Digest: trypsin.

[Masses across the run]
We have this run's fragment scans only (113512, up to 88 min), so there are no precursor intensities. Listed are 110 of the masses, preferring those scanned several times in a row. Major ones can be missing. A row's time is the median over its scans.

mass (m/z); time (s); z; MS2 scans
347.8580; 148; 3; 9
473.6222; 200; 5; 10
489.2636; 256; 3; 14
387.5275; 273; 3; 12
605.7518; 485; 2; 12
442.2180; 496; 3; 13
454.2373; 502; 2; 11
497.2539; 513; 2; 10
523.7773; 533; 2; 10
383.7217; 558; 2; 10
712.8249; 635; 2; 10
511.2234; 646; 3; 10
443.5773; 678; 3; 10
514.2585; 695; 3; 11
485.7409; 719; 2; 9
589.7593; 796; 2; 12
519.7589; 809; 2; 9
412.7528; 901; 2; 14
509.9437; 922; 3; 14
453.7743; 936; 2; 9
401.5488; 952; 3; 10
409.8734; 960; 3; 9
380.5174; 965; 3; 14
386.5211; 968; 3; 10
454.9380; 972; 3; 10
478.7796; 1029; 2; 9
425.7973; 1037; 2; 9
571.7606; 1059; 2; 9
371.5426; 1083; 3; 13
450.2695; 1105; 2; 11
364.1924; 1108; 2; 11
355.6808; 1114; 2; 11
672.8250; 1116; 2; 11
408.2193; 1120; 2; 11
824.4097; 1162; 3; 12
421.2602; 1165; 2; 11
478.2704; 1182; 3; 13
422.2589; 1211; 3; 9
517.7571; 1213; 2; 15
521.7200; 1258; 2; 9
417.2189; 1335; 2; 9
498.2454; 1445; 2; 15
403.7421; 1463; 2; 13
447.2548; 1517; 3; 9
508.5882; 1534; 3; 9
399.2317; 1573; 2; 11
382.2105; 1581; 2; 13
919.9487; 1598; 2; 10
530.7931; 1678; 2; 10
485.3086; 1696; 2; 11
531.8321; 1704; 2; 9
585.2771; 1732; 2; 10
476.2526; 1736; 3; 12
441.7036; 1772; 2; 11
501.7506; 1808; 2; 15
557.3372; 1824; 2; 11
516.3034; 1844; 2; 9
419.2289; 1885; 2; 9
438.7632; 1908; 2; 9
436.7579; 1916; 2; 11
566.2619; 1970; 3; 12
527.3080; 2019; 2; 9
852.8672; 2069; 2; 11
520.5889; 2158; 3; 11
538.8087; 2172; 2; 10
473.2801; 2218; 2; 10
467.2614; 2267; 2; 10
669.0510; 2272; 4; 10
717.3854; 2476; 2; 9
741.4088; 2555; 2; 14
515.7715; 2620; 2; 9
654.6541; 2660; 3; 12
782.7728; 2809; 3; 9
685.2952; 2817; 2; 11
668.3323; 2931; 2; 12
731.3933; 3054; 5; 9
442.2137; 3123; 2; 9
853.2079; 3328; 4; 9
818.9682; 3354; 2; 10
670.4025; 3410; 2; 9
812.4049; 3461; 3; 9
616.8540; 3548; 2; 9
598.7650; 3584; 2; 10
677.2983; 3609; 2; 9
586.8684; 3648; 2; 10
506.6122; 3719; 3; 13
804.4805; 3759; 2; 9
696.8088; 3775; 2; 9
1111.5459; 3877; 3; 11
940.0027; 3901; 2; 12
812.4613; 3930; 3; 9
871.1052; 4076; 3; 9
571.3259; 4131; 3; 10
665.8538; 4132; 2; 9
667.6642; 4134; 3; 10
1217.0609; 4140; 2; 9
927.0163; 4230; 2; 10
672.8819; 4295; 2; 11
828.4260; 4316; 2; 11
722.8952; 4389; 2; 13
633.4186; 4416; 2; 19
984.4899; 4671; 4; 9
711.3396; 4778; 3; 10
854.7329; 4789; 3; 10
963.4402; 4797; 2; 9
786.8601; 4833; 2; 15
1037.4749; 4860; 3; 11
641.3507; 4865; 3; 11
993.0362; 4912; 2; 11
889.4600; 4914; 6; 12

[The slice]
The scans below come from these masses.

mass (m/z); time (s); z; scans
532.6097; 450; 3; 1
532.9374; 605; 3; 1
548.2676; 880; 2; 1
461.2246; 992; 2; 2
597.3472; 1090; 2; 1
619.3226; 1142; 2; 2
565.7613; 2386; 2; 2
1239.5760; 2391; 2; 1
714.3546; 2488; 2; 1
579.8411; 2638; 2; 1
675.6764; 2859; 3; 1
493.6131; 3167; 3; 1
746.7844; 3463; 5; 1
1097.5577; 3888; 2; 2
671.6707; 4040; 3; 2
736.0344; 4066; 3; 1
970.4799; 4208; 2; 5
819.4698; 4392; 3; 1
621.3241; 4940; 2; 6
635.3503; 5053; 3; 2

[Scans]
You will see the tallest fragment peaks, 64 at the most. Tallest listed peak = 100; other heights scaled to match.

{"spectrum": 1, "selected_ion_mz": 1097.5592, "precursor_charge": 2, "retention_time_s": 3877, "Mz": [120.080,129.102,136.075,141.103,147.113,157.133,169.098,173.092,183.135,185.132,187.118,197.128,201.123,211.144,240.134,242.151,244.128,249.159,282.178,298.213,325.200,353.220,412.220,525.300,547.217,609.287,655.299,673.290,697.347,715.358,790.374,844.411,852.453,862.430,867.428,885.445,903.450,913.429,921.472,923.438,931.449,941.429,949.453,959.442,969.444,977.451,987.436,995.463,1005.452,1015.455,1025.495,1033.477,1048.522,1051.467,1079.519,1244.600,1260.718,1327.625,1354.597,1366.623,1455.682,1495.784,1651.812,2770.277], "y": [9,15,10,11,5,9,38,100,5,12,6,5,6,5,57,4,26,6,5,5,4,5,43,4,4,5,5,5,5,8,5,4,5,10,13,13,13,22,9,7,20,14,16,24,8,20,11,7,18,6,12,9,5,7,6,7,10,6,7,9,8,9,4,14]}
Ions assigned: {"y2": 173.092, "y3": 244.128, "y5": 412.220, "y6": 525.300, "b2": 185.132, "b3": 298.213, "b8": 715.358, "b9": 862.430, "b10": 1025.495, "b13": 1327.625, "b15": 1455.682, "b8-H2O": 697.347, "b9-H2O": 844.411, "b14-H2O": 1366.623, "b17-H2O": 1651.812, "a2": 157.133, "int(PAA)": 240.134, "int(GAL)": 242.151, "int(LPAA)": 353.220, "Imm-F": 120.080, "Imm-Y": 136.075}
Rank 1: AIISGSADFYSNTGALTLPAAPG
Certainty: 0.99

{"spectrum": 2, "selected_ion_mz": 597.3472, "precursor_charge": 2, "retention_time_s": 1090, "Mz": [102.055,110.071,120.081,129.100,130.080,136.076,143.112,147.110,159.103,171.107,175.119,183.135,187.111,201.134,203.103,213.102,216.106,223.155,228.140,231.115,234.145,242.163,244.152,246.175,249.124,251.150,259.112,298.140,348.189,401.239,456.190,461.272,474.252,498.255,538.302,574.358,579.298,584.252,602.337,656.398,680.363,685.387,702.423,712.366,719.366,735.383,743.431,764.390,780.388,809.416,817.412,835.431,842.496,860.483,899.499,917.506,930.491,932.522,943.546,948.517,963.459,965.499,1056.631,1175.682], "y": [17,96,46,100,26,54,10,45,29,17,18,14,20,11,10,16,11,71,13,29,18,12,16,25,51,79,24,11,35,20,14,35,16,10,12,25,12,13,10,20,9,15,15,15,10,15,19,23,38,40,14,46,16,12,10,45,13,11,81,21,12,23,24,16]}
Ions assigned: {"y6": 656.398, "y7": 743.431, "y8": 842.496, "y9": 943.546, "y10": 1056.631, "b2": 251.150, "b5": 538.302, "b7": 764.390, "b8": 835.431, "b9": 948.517, "a2": 223.155, "int(PEA)": 298.140, "int(LTVS)": 401.239, "Imm-E": 102.055, "Imm-H": 110.071}
Rank 1: HLTVSPEAIVK
Certainty: 0.99

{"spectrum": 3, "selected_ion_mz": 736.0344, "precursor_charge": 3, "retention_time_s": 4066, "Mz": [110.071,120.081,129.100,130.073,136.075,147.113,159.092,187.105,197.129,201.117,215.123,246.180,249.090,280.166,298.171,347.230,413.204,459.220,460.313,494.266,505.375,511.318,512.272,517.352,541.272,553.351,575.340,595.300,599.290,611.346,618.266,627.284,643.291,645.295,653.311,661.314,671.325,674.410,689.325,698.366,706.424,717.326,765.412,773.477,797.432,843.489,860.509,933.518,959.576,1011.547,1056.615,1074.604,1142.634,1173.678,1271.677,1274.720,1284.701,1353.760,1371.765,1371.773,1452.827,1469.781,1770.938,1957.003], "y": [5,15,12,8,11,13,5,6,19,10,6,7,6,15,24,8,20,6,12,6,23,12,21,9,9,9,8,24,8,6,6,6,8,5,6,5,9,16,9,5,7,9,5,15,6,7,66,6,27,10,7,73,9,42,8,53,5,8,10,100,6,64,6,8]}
Ions assigned: {"y6": 706.424, "y7": 843.489, "y10": 1142.634, "y11": 1271.677, "y16": 1770.938, "y18": 1957.003, "b2": 249.090, "Imm-H": 110.071, "Imm-F": 120.081}
Rank 1: TM(+15.99)ADLEASVEGLEHGITLFR via the M+1 peak
Certainty: 0.65

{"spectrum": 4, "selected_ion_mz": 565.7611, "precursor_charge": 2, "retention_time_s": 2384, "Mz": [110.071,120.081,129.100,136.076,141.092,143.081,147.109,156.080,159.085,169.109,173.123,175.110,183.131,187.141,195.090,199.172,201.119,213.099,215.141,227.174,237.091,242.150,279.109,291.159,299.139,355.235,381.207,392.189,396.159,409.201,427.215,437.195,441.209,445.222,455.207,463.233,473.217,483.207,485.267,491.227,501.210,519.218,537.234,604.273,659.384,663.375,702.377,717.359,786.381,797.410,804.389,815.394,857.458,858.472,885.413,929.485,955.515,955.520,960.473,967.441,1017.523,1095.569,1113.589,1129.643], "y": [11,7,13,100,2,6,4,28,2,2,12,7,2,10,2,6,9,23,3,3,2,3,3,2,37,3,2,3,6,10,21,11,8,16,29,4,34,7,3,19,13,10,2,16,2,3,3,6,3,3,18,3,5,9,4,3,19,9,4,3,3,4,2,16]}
Ions assigned: {"y2": 213.099, "y4": 441.209, "y5": 604.273, "y6": 717.359, "y7": 804.389, "y2-H2O": 195.090, "y7-H2O": 786.381, "b3-H2O": 396.159, "a2": 299.139, "Imm-H": 110.071, "Imm-Y": 136.076}
Rank 1: YYSIYDLGH
Certainty: 0.70
Next best: YYSIYDIGH (prob. 0.30)
The sequence fits with Ile and with Leu.

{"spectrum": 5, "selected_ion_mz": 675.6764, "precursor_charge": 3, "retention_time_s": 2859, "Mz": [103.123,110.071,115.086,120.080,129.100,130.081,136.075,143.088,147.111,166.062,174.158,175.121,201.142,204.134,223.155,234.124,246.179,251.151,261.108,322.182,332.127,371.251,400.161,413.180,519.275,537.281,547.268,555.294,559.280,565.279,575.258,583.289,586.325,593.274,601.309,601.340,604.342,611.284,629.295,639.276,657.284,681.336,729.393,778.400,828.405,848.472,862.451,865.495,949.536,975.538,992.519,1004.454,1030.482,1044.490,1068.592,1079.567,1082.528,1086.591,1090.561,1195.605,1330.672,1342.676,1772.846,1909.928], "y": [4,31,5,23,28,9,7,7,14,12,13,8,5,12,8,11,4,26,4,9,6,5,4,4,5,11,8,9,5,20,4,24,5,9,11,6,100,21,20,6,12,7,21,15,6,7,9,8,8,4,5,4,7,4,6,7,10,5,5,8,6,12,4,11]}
Ions assigned: {"y1": 147.111, "y2": 204.134, "y6": 729.393, "y9": 1082.528, "y10": 1195.605, "y11": 1342.676, "y15": 1772.846, "y16": 1909.928, "b2": 251.151, "b3": 322.182, "b6": 681.336, "b7": 828.405, "y1-H2O": 129.100, "a2": 223.155, "int(AME)": 332.127, "int(PEW)": 413.180, "int(PEWIG)": 583.289, "Imm-H": 110.071, "Imm-F": 120.080}
Rank 1: LHAMEVFLSEHPEWIGK via the M+2 peak
Certainty: 0.99

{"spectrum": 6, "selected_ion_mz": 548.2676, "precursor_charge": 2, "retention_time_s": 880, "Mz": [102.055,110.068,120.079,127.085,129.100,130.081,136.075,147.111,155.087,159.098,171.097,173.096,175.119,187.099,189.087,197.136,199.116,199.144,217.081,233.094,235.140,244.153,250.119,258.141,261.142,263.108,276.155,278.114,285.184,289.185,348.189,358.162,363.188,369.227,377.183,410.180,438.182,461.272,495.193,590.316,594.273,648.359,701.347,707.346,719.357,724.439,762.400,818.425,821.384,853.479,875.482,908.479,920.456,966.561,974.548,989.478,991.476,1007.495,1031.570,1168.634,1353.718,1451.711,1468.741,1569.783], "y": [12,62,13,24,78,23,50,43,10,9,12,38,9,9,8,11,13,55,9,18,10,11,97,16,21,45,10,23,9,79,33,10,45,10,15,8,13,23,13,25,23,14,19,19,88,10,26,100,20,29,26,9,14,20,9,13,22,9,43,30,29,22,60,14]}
Ions assigned: {"y1": 147.111, "y4": 348.189, "y5": 461.272, "y6": 590.316, "y7": 719.357, "y8": 818.425, "b2": 278.114, "b3": 377.183, "y7-H2O": 701.347, "a2": 250.119, "int(VEE)": 358.162, "Imm-E": 102.055, "Imm-Y": 136.075}
Rank 1: NYVEEISGGK
Certainty: 0.99
Another precursor seems to contribute: ATNGGAHGVINVSVSEK [z=3] - y2 276.155, y3 363.188, y6 648.359, y7 762.400, y8 875.482, y9 974.548, y10 1031.570, y11 1168.634, y14 1353.718

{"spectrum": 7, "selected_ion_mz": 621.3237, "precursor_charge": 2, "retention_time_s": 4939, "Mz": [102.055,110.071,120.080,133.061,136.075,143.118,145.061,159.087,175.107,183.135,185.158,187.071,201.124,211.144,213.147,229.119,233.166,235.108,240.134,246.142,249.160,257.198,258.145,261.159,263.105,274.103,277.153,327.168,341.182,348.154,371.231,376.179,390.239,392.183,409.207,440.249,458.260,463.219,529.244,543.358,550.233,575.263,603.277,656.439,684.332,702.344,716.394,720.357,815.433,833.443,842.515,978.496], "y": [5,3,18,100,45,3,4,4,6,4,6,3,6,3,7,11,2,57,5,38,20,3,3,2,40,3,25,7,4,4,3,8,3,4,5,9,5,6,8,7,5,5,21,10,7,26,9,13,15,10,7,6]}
Ions assigned: {"y1": 133.061, "y2": 246.142, "y3": 409.207, "b2": 263.105, "b3": 376.179, "b4": 463.219, "b7": 720.357, "b8": 833.443, "y2-NH3": 229.119, "y3-NH3": 392.183, "b6-H2O": 603.277, "b7-H2O": 702.344, "b8-H2O": 815.433, "b9-H2O": 978.496, "a2": 235.108, "int(SG)": 145.061, "int(LS)": 201.124, "int(FL-CO)": 233.166, "int(LSG-H2O)": 240.134, "int(LY-CO)": 249.160, "int(LSG)": 258.145, "int(FL)": 261.159, "int(LY)": 277.153, "int(GTVL)": 371.231, "int(LYL)": 390.239, "Imm-F": 120.080, "Imm-Y": 136.075}
Rank 1: DFLSGTVLYLN
Certainty: 0.99

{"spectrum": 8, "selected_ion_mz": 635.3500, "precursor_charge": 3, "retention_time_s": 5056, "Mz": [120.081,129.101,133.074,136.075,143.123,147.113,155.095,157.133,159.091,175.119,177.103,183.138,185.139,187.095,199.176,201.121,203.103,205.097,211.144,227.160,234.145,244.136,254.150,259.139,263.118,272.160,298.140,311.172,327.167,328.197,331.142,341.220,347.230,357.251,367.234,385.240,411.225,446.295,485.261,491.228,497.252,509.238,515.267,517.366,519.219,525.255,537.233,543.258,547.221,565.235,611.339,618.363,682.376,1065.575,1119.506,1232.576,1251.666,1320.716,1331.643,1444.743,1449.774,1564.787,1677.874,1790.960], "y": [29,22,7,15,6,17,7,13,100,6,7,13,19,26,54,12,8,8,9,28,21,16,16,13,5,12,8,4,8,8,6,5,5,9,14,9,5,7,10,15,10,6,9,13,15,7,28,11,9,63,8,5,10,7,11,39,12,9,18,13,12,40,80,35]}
Ions assigned: {"y1": 147.113, "y2": 234.145, "y3": 347.230, "y4": 446.295, "y11": 1320.716, "y12": 1449.774, "y13": 1564.787, "y14": 1677.874, "y15": 1790.960, "y5-H2O^2": 272.160, "Imm-F": 120.081}
Rank 1: ILIDEVRDEIFDVISK
Certainty: 0.99

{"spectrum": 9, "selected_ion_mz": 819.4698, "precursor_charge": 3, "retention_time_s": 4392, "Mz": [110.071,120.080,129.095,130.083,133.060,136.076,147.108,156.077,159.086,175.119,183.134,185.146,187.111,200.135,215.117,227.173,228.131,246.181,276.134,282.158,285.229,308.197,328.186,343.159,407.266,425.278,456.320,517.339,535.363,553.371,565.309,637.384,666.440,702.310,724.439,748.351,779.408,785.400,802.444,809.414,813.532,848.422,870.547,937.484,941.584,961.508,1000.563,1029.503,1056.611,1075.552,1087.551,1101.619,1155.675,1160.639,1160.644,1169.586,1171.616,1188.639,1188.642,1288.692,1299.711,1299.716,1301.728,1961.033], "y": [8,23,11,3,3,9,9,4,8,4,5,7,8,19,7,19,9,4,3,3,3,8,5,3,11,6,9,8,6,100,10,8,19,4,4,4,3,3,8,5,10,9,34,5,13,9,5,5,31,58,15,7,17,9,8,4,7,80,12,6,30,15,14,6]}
Ions assigned: {"y2": 246.181, "y4": 456.320, "y5": 553.371, "y7": 813.532, "y7^2": 407.266, "y8": 870.547, "y9": 941.584, "y10": 1056.611, "y11": 1155.675, "b2": 228.131, "b5": 565.309, "b10": 1075.552, "b11": 1188.639, "b12": 1301.728, "b11-NH3": 1171.616, "a11": 1160.644, "int(AGF)": 276.134, "int(LPP)": 308.197, "int(IVD)": 328.186, "int(VDAG)": 343.159, "Imm-H": 110.071, "Imm-F": 120.080}
Rank 1: NISIHPLNEGLIVDAGFLPPLVK
Certainty: 0.99

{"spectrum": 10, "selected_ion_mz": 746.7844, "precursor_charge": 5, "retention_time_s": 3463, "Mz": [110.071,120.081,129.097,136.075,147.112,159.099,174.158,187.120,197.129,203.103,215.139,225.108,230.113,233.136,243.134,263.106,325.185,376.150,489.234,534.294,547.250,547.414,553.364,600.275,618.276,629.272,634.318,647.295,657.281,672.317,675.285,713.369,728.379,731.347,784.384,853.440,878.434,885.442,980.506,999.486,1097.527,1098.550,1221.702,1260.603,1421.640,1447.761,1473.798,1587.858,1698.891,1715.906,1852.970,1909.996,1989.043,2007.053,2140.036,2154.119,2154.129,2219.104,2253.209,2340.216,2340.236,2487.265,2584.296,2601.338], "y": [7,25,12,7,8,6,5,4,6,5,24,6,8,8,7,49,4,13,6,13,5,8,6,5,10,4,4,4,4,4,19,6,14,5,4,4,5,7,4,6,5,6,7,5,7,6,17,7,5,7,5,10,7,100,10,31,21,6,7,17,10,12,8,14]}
Ions assigned: {"y1": 147.112, "y14": 1473.798, "y16": 1587.858, "y17": 1715.906, "y18": 1852.970, "y19": 1909.996, "y20": 2007.053, "y21": 2154.119, "y22": 2253.209, "y23": 2340.216, "y24": 2487.265, "y25": 2601.338, "b2": 243.134, "b5": 618.276, "y12-H2O": 1221.702, "y17-NH3": 1698.891, "y20-H2O": 1989.043, "y25-NH3": 2584.296, "b5-H2O": 600.275, "a2": 215.139, "int(PIN)": 325.185, "int(PYD)": 376.150, "int(IPYD)": 489.234, "Imm-H": 110.071, "Imm-F": 120.081, "Imm-Y": 136.075}
Rank 1: EIPYDLEGPINFSVFPGHQGGPHNHTISALATALK via the M+2 peak
Certainty: 0.85

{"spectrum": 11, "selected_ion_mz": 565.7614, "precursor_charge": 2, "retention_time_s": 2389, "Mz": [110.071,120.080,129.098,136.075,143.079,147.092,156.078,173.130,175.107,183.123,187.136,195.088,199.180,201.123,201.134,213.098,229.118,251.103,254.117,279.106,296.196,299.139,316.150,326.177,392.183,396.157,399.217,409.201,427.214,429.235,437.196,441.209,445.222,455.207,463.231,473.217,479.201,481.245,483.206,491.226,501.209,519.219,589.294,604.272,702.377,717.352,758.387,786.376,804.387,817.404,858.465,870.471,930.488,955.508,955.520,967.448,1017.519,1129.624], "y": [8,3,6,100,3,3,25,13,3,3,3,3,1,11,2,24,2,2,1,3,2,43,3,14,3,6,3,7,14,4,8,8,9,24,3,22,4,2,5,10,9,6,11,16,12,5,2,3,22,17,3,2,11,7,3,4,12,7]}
Ions assigned: {"y1": 156.078, "y2": 213.098, "y3": 326.177, "y4": 441.209, "y5": 604.272, "y6": 717.352, "y7": 804.387, "y8": 967.448, "y2-H2O": 195.088, "y7-H2O": 786.376, "b3-H2O": 396.157, "a2": 299.139, "int(SI-CO)": 173.130, "int(SI)": 201.123, "int(DL)": 229.118, "int(YS)": 251.103, "int(IYD)": 392.183, "Imm-H": 110.071, "Imm-Y": 136.075}
Rank 1: YYSIYDLGH
Certainty: 0.70
Next best: YYSIYDIGH (prob. 0.30)
The sequence fits with Ile and with Leu.

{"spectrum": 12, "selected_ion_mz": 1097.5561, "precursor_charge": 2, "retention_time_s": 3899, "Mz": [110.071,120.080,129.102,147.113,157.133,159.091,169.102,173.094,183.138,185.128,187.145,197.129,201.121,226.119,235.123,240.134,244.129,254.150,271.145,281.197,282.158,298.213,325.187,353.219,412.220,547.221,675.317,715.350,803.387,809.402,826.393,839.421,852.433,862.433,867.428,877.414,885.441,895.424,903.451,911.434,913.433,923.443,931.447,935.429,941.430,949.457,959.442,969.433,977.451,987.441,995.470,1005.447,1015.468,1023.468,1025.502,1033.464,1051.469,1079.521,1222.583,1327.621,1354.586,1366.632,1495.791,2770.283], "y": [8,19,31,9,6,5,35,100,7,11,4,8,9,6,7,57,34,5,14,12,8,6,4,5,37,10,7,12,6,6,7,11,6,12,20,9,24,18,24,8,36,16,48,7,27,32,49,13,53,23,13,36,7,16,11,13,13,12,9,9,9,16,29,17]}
Same precursor as scan 1 and at about the same time. The peaks in common include scan 1's b2, b3, b9, b10, b13, y2, y3 and y5.
Ions assigned: {"y2": 173.094, "y3": 244.129, "y5": 412.220, "b2": 185.128, "b3": 298.213, "b9": 862.433, "b10": 1025.502, "b13": 1327.621, "y3-H2O": 226.119, "b14-H2O": 1366.632, "a2": 157.133, "int(PAA)": 240.134, "int(LPAA)": 353.219, "Imm-F": 120.080}
Rank 1: AIISGSADFYSNTGALTLPAAPG
Certainty: 0.90

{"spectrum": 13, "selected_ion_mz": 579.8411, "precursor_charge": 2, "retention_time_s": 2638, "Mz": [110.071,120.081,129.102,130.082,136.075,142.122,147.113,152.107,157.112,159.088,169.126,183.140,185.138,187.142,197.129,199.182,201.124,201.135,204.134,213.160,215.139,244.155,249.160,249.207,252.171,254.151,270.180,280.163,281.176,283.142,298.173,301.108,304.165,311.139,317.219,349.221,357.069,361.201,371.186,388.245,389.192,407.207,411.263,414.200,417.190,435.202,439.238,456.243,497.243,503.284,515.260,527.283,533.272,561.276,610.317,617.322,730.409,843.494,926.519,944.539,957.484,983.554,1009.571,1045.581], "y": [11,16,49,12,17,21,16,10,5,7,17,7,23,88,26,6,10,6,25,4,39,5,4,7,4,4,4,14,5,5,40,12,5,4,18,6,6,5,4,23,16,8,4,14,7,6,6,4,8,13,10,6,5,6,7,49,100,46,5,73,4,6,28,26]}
Ions assigned: {"y1": 147.113, "y2": 204.134, "y3": 317.219, "y5": 503.284, "y6": 617.322, "y7": 730.409, "y8": 843.494, "y9": 944.539, "y10": 1045.581, "b2": 215.139, "y1-H2O": 129.102, "b2-H2O": 197.129, "b3-H2O": 298.173, "b4-H2O": 411.263, "a2": 187.142, "int(LNDA)": 414.200, "int(LLND)": 456.243}
Rank 1: LTTLLNDALGK
Certainty: 0.99

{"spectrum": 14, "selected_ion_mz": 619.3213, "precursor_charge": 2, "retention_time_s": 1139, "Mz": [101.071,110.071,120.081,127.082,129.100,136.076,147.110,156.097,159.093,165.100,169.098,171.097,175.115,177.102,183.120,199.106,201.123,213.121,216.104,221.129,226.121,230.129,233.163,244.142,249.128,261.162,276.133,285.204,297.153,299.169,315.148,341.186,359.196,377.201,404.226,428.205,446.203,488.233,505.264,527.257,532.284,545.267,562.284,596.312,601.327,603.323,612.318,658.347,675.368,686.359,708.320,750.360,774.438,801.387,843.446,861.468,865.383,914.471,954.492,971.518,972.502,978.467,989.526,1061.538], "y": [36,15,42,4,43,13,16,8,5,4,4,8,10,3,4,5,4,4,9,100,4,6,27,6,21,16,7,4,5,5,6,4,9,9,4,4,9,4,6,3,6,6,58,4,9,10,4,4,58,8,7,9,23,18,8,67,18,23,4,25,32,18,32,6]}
Ions assigned: {"y1": 147.110, "y3": 377.201, "y4": 505.264, "y5": 562.284, "y6": 675.368, "y7": 774.438, "y8": 861.468, "y9": 989.526, "b2": 249.128, "y3-H2O": 359.196, "y4-NH3": 488.233, "y9-H2O": 971.518, "y9-NH3": 972.502, "b4-H2O": 446.203, "b5-H2O": 545.267, "b6-H2O": 658.347, "b8-H2O": 843.446, "a2": 221.129, "int(FQ)": 276.133, "int(IGQ)": 299.169, "Imm-Q": 101.071, "Imm-F": 120.081}
Rank 1: TFQSVIGQETK
Certainty: 0.90

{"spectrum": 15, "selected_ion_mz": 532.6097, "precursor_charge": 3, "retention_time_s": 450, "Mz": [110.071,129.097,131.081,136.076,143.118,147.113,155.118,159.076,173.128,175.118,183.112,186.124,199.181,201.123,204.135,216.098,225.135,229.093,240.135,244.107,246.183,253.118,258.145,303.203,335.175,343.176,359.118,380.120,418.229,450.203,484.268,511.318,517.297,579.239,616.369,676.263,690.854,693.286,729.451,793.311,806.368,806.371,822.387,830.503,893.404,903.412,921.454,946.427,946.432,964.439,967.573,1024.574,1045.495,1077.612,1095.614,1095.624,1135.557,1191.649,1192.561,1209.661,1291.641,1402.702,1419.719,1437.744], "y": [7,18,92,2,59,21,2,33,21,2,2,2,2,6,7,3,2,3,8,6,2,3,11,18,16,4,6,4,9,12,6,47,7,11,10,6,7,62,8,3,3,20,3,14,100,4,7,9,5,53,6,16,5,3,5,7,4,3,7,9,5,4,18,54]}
Ions assigned: {"y1": 147.113, "y2": 246.183, "y3": 303.203, "y4": 418.229, "y5": 517.297, "y6": 616.369, "y7": 729.451, "y8": 830.503, "y10": 1024.574, "y11": 1095.614, "y12": 1209.661, "y15": 1437.744, "b2": 159.076, "b3": 216.098, "y11-H2O": 1077.612, "y12-H2O": 1191.649, "y15-H2O": 1419.719, "a2": 131.081, "int(GGN)": 229.093, "Imm-H": 110.071}
Rank 1: SAGGNNAGHTIVVDGVK
Certainty: 0.99
Another precursor seems to contribute: VASINEDMGK [z=2] - y2 204.135, b3 258.145, y3 335.175, y4 450.203, y6 693.286, y7 806.371, y8 893.404, y9 964.439

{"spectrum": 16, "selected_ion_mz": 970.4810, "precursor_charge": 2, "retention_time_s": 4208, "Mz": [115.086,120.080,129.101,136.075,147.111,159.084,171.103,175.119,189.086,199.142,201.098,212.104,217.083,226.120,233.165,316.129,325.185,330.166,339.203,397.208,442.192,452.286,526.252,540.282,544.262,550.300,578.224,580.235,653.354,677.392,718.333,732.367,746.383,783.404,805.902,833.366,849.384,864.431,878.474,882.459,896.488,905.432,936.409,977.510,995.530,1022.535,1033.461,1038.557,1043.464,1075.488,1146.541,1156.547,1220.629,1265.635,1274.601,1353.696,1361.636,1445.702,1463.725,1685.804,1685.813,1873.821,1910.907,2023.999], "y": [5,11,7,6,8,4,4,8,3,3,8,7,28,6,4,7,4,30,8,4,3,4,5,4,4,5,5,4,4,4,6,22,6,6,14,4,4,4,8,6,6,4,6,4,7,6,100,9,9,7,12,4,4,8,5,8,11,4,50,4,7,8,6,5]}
Ions assigned: {"y1": 147.111, "y6": 746.383, "y8": 1022.535, "y10": 1265.635, "y12": 1463.725, "y12^2": 732.367, "y13^2": 805.902, "b2": 217.083, "b3": 330.166, "y1-H2O": 129.101, "y12-H2O": 1445.702, "a2": 189.086, "int(PTQD)": 442.192, "Imm-F": 120.080, "Imm-Y": 136.075}
Rank 1: SELFPTQDLYDELIEK
Certainty: 0.90

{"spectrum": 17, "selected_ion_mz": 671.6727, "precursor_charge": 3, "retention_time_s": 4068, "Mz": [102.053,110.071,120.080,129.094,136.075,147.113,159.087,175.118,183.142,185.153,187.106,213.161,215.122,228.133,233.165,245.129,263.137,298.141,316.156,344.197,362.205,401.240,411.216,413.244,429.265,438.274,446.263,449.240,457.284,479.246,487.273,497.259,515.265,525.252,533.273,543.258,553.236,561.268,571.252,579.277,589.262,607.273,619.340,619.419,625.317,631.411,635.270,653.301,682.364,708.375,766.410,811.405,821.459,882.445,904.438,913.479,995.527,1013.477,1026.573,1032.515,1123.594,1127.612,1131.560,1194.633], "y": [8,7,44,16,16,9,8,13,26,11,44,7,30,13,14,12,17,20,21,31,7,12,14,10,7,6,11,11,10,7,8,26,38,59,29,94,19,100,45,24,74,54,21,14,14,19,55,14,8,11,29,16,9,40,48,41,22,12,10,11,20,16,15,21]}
Ions assigned: {"y1": 175.118, "y5": 682.364, "y6": 811.405, "y7": 882.445, "y8": 995.527, "y9": 1123.594, "y10": 1194.633, "b11": 1131.560, "Imm-H": 110.071, "Imm-F": 120.080}
Rank 1: GSGEFLN(+0.98)LAQIAEELQHR
Certainty: 0.85

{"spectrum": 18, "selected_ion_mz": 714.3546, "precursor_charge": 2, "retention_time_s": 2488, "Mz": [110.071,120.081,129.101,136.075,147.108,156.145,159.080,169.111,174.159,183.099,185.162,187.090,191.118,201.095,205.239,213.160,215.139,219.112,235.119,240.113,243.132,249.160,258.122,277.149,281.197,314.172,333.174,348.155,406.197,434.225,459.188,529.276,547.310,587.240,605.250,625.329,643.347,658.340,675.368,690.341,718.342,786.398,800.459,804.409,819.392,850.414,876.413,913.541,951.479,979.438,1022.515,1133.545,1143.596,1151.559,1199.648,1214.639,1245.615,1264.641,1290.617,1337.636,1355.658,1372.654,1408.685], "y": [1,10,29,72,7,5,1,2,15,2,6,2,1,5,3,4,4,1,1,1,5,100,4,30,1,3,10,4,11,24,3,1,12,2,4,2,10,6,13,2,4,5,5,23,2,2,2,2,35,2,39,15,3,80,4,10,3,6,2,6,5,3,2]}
Ions assigned: {"y3": 333.174, "y4": 434.225, "y5": 547.310, "y6": 675.368, "y7": 804.409, "y8": 951.479, "y9": 1022.515, "y10": 1151.559, "y11": 1264.641, "b3": 406.197, "y1-H2O": 129.101, "y6-NH3": 658.340, "y7-H2O": 786.398, "y10-H2O": 1133.545, "a2": 249.160, "int(AF-CO)": 191.118, "int(IT)": 215.139, "int(AF)": 219.112, "int(IE)": 243.132, "int(IEA)": 314.172, "int(EAF)": 348.155, "Imm-F": 120.081, "Imm-Y": 136.075}
Rank 1: YIEAFEQITGEK
Certainty: 0.99

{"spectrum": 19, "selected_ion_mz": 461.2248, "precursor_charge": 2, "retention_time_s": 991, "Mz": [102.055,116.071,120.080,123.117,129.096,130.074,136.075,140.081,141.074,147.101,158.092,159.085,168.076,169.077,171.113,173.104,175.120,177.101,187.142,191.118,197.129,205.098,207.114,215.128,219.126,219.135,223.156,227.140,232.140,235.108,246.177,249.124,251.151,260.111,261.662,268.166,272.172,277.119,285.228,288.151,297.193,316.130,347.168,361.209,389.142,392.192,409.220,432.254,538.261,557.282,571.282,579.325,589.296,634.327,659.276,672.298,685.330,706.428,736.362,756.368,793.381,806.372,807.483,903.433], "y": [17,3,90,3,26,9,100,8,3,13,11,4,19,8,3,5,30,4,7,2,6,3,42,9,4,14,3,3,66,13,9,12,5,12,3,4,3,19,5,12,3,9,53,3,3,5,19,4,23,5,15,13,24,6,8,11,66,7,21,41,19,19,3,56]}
Ions assigned: {"y1": 175.120, "y2": 232.140, "y3": 347.168, "y5": 589.296, "y6": 736.362, "y7": 793.381, "y5-H2O": 571.282, "b2-H2O": 168.076, "b3-NH3": 316.130, "b6-H2O": 672.298, "a2": 158.092, "Imm-E": 102.055, "Imm-F": 120.080}
Rank 1: QGFELN(+0.98)GR
Certainty: 0.99

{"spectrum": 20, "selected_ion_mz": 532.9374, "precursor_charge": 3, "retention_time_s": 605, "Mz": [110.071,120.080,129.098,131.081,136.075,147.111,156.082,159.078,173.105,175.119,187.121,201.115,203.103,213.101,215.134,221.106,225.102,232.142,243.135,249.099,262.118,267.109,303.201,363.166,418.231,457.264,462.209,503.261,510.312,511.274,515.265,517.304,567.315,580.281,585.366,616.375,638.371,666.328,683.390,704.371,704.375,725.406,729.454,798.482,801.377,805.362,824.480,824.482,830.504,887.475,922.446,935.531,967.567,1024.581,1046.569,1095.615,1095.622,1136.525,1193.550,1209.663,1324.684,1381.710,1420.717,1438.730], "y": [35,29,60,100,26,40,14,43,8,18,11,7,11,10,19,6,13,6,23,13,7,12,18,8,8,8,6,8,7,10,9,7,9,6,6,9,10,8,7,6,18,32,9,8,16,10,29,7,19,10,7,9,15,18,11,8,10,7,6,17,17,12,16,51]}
Compared with scan 15, this peptide measures about 0.98 Da heavier. The peaks in common include that scan's y4, y5, y6, y7, y8, y10, y11 and y12. Shifted by that mass: scan 15's y15 to 1438.730.
Ions assigned: {"y1": 147.111, "y3": 303.201, "y4": 418.231, "y5": 517.304, "y6": 616.375, "y7": 729.454, "y8": 830.504, "y9": 967.567, "y10": 1024.581, "y11": 1095.615, "y12": 1209.663, "y13": 1324.684, "y14": 1381.710, "y15": 1438.730, "b2": 159.078, "y15-H2O": 1420.717, "a2": 131.081, "Imm-H": 110.071}
Rank 1: SAGGN(+0.98)NAGHTIVVDGVK
Certainty: 0.75
Next best: SAGGNN(+0.98)AGHTIVVDGVK (prob. 0.20)
The fragments leave the site open.

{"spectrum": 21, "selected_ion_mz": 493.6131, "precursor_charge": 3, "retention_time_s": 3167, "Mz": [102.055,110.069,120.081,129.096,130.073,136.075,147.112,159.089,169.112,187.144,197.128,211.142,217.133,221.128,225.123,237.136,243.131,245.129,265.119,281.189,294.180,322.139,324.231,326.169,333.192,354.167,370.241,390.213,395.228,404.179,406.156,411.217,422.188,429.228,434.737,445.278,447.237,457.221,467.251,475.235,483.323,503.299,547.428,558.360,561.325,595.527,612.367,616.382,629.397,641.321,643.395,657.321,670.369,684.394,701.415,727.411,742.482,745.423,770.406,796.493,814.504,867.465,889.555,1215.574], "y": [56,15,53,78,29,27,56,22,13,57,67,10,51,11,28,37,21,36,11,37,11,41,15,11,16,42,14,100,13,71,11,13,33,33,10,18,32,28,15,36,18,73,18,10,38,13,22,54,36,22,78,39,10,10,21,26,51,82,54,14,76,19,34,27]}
Ions assigned: {"y1": 147.112, "y2": 294.180, "y3": 395.228, "y5": 657.321, "y6": 770.406, "y7": 867.465, "b3": 370.241, "b4": 483.323, "b5": 612.367, "Imm-E": 102.055, "Imm-F": 120.081}
Rank 1: KLQLEPLFDTFK
Certainty: 0.90

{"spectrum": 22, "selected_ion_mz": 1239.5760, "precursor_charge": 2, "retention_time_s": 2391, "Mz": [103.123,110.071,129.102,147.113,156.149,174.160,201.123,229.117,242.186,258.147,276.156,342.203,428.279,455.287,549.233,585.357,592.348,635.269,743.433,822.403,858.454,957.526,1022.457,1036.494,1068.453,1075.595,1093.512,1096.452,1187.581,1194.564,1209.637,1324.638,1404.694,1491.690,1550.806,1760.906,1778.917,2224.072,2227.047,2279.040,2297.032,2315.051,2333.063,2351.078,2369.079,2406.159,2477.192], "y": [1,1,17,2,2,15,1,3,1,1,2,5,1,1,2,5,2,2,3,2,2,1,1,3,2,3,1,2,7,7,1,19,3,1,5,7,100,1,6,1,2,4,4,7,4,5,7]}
Ions assigned: none made
Rank 1: unknown

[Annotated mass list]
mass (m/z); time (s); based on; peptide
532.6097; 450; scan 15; SAGGNNAGHTIVVDGVK
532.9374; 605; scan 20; SAGGN(+0.98)NAGHTIVVDGVK (site uncertain)
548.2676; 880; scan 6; NYVEEISGGK
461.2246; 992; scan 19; QGFELN(+0.98)GR
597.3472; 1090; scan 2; HLTVSPEAIVK
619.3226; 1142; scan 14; TFQSVIGQETK
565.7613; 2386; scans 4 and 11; YYSIYDLGH (I or L uncertain)
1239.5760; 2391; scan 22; unlabelled
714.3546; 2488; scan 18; YIEAFEQITGEK
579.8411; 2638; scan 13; LTTLLNDALGK
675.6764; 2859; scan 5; LHAMEVFLSEHPEWIGK via the M+2 peak
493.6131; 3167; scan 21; KLQLEPLFDTFK
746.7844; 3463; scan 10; EIPYDLEGPINFSVFPGHQGGPHNHTISALATALK via the M+2 peak
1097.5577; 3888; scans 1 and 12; AIISGSADFYSNTGALTLPAAPG
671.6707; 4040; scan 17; GSGEFLN(+0.98)LAQIAEELQHR
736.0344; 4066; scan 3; TM(+15.99)ADLEASVEGLEHGITLFR via the M+1 peak (uncertain)
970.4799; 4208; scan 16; SELFPTQDLYDELIEK
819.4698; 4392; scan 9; NISIHPLNEGLIVDAGFLPPLVK
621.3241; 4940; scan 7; DFLSGTVLYLN
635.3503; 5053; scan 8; ILIDEVRDEIFDVISK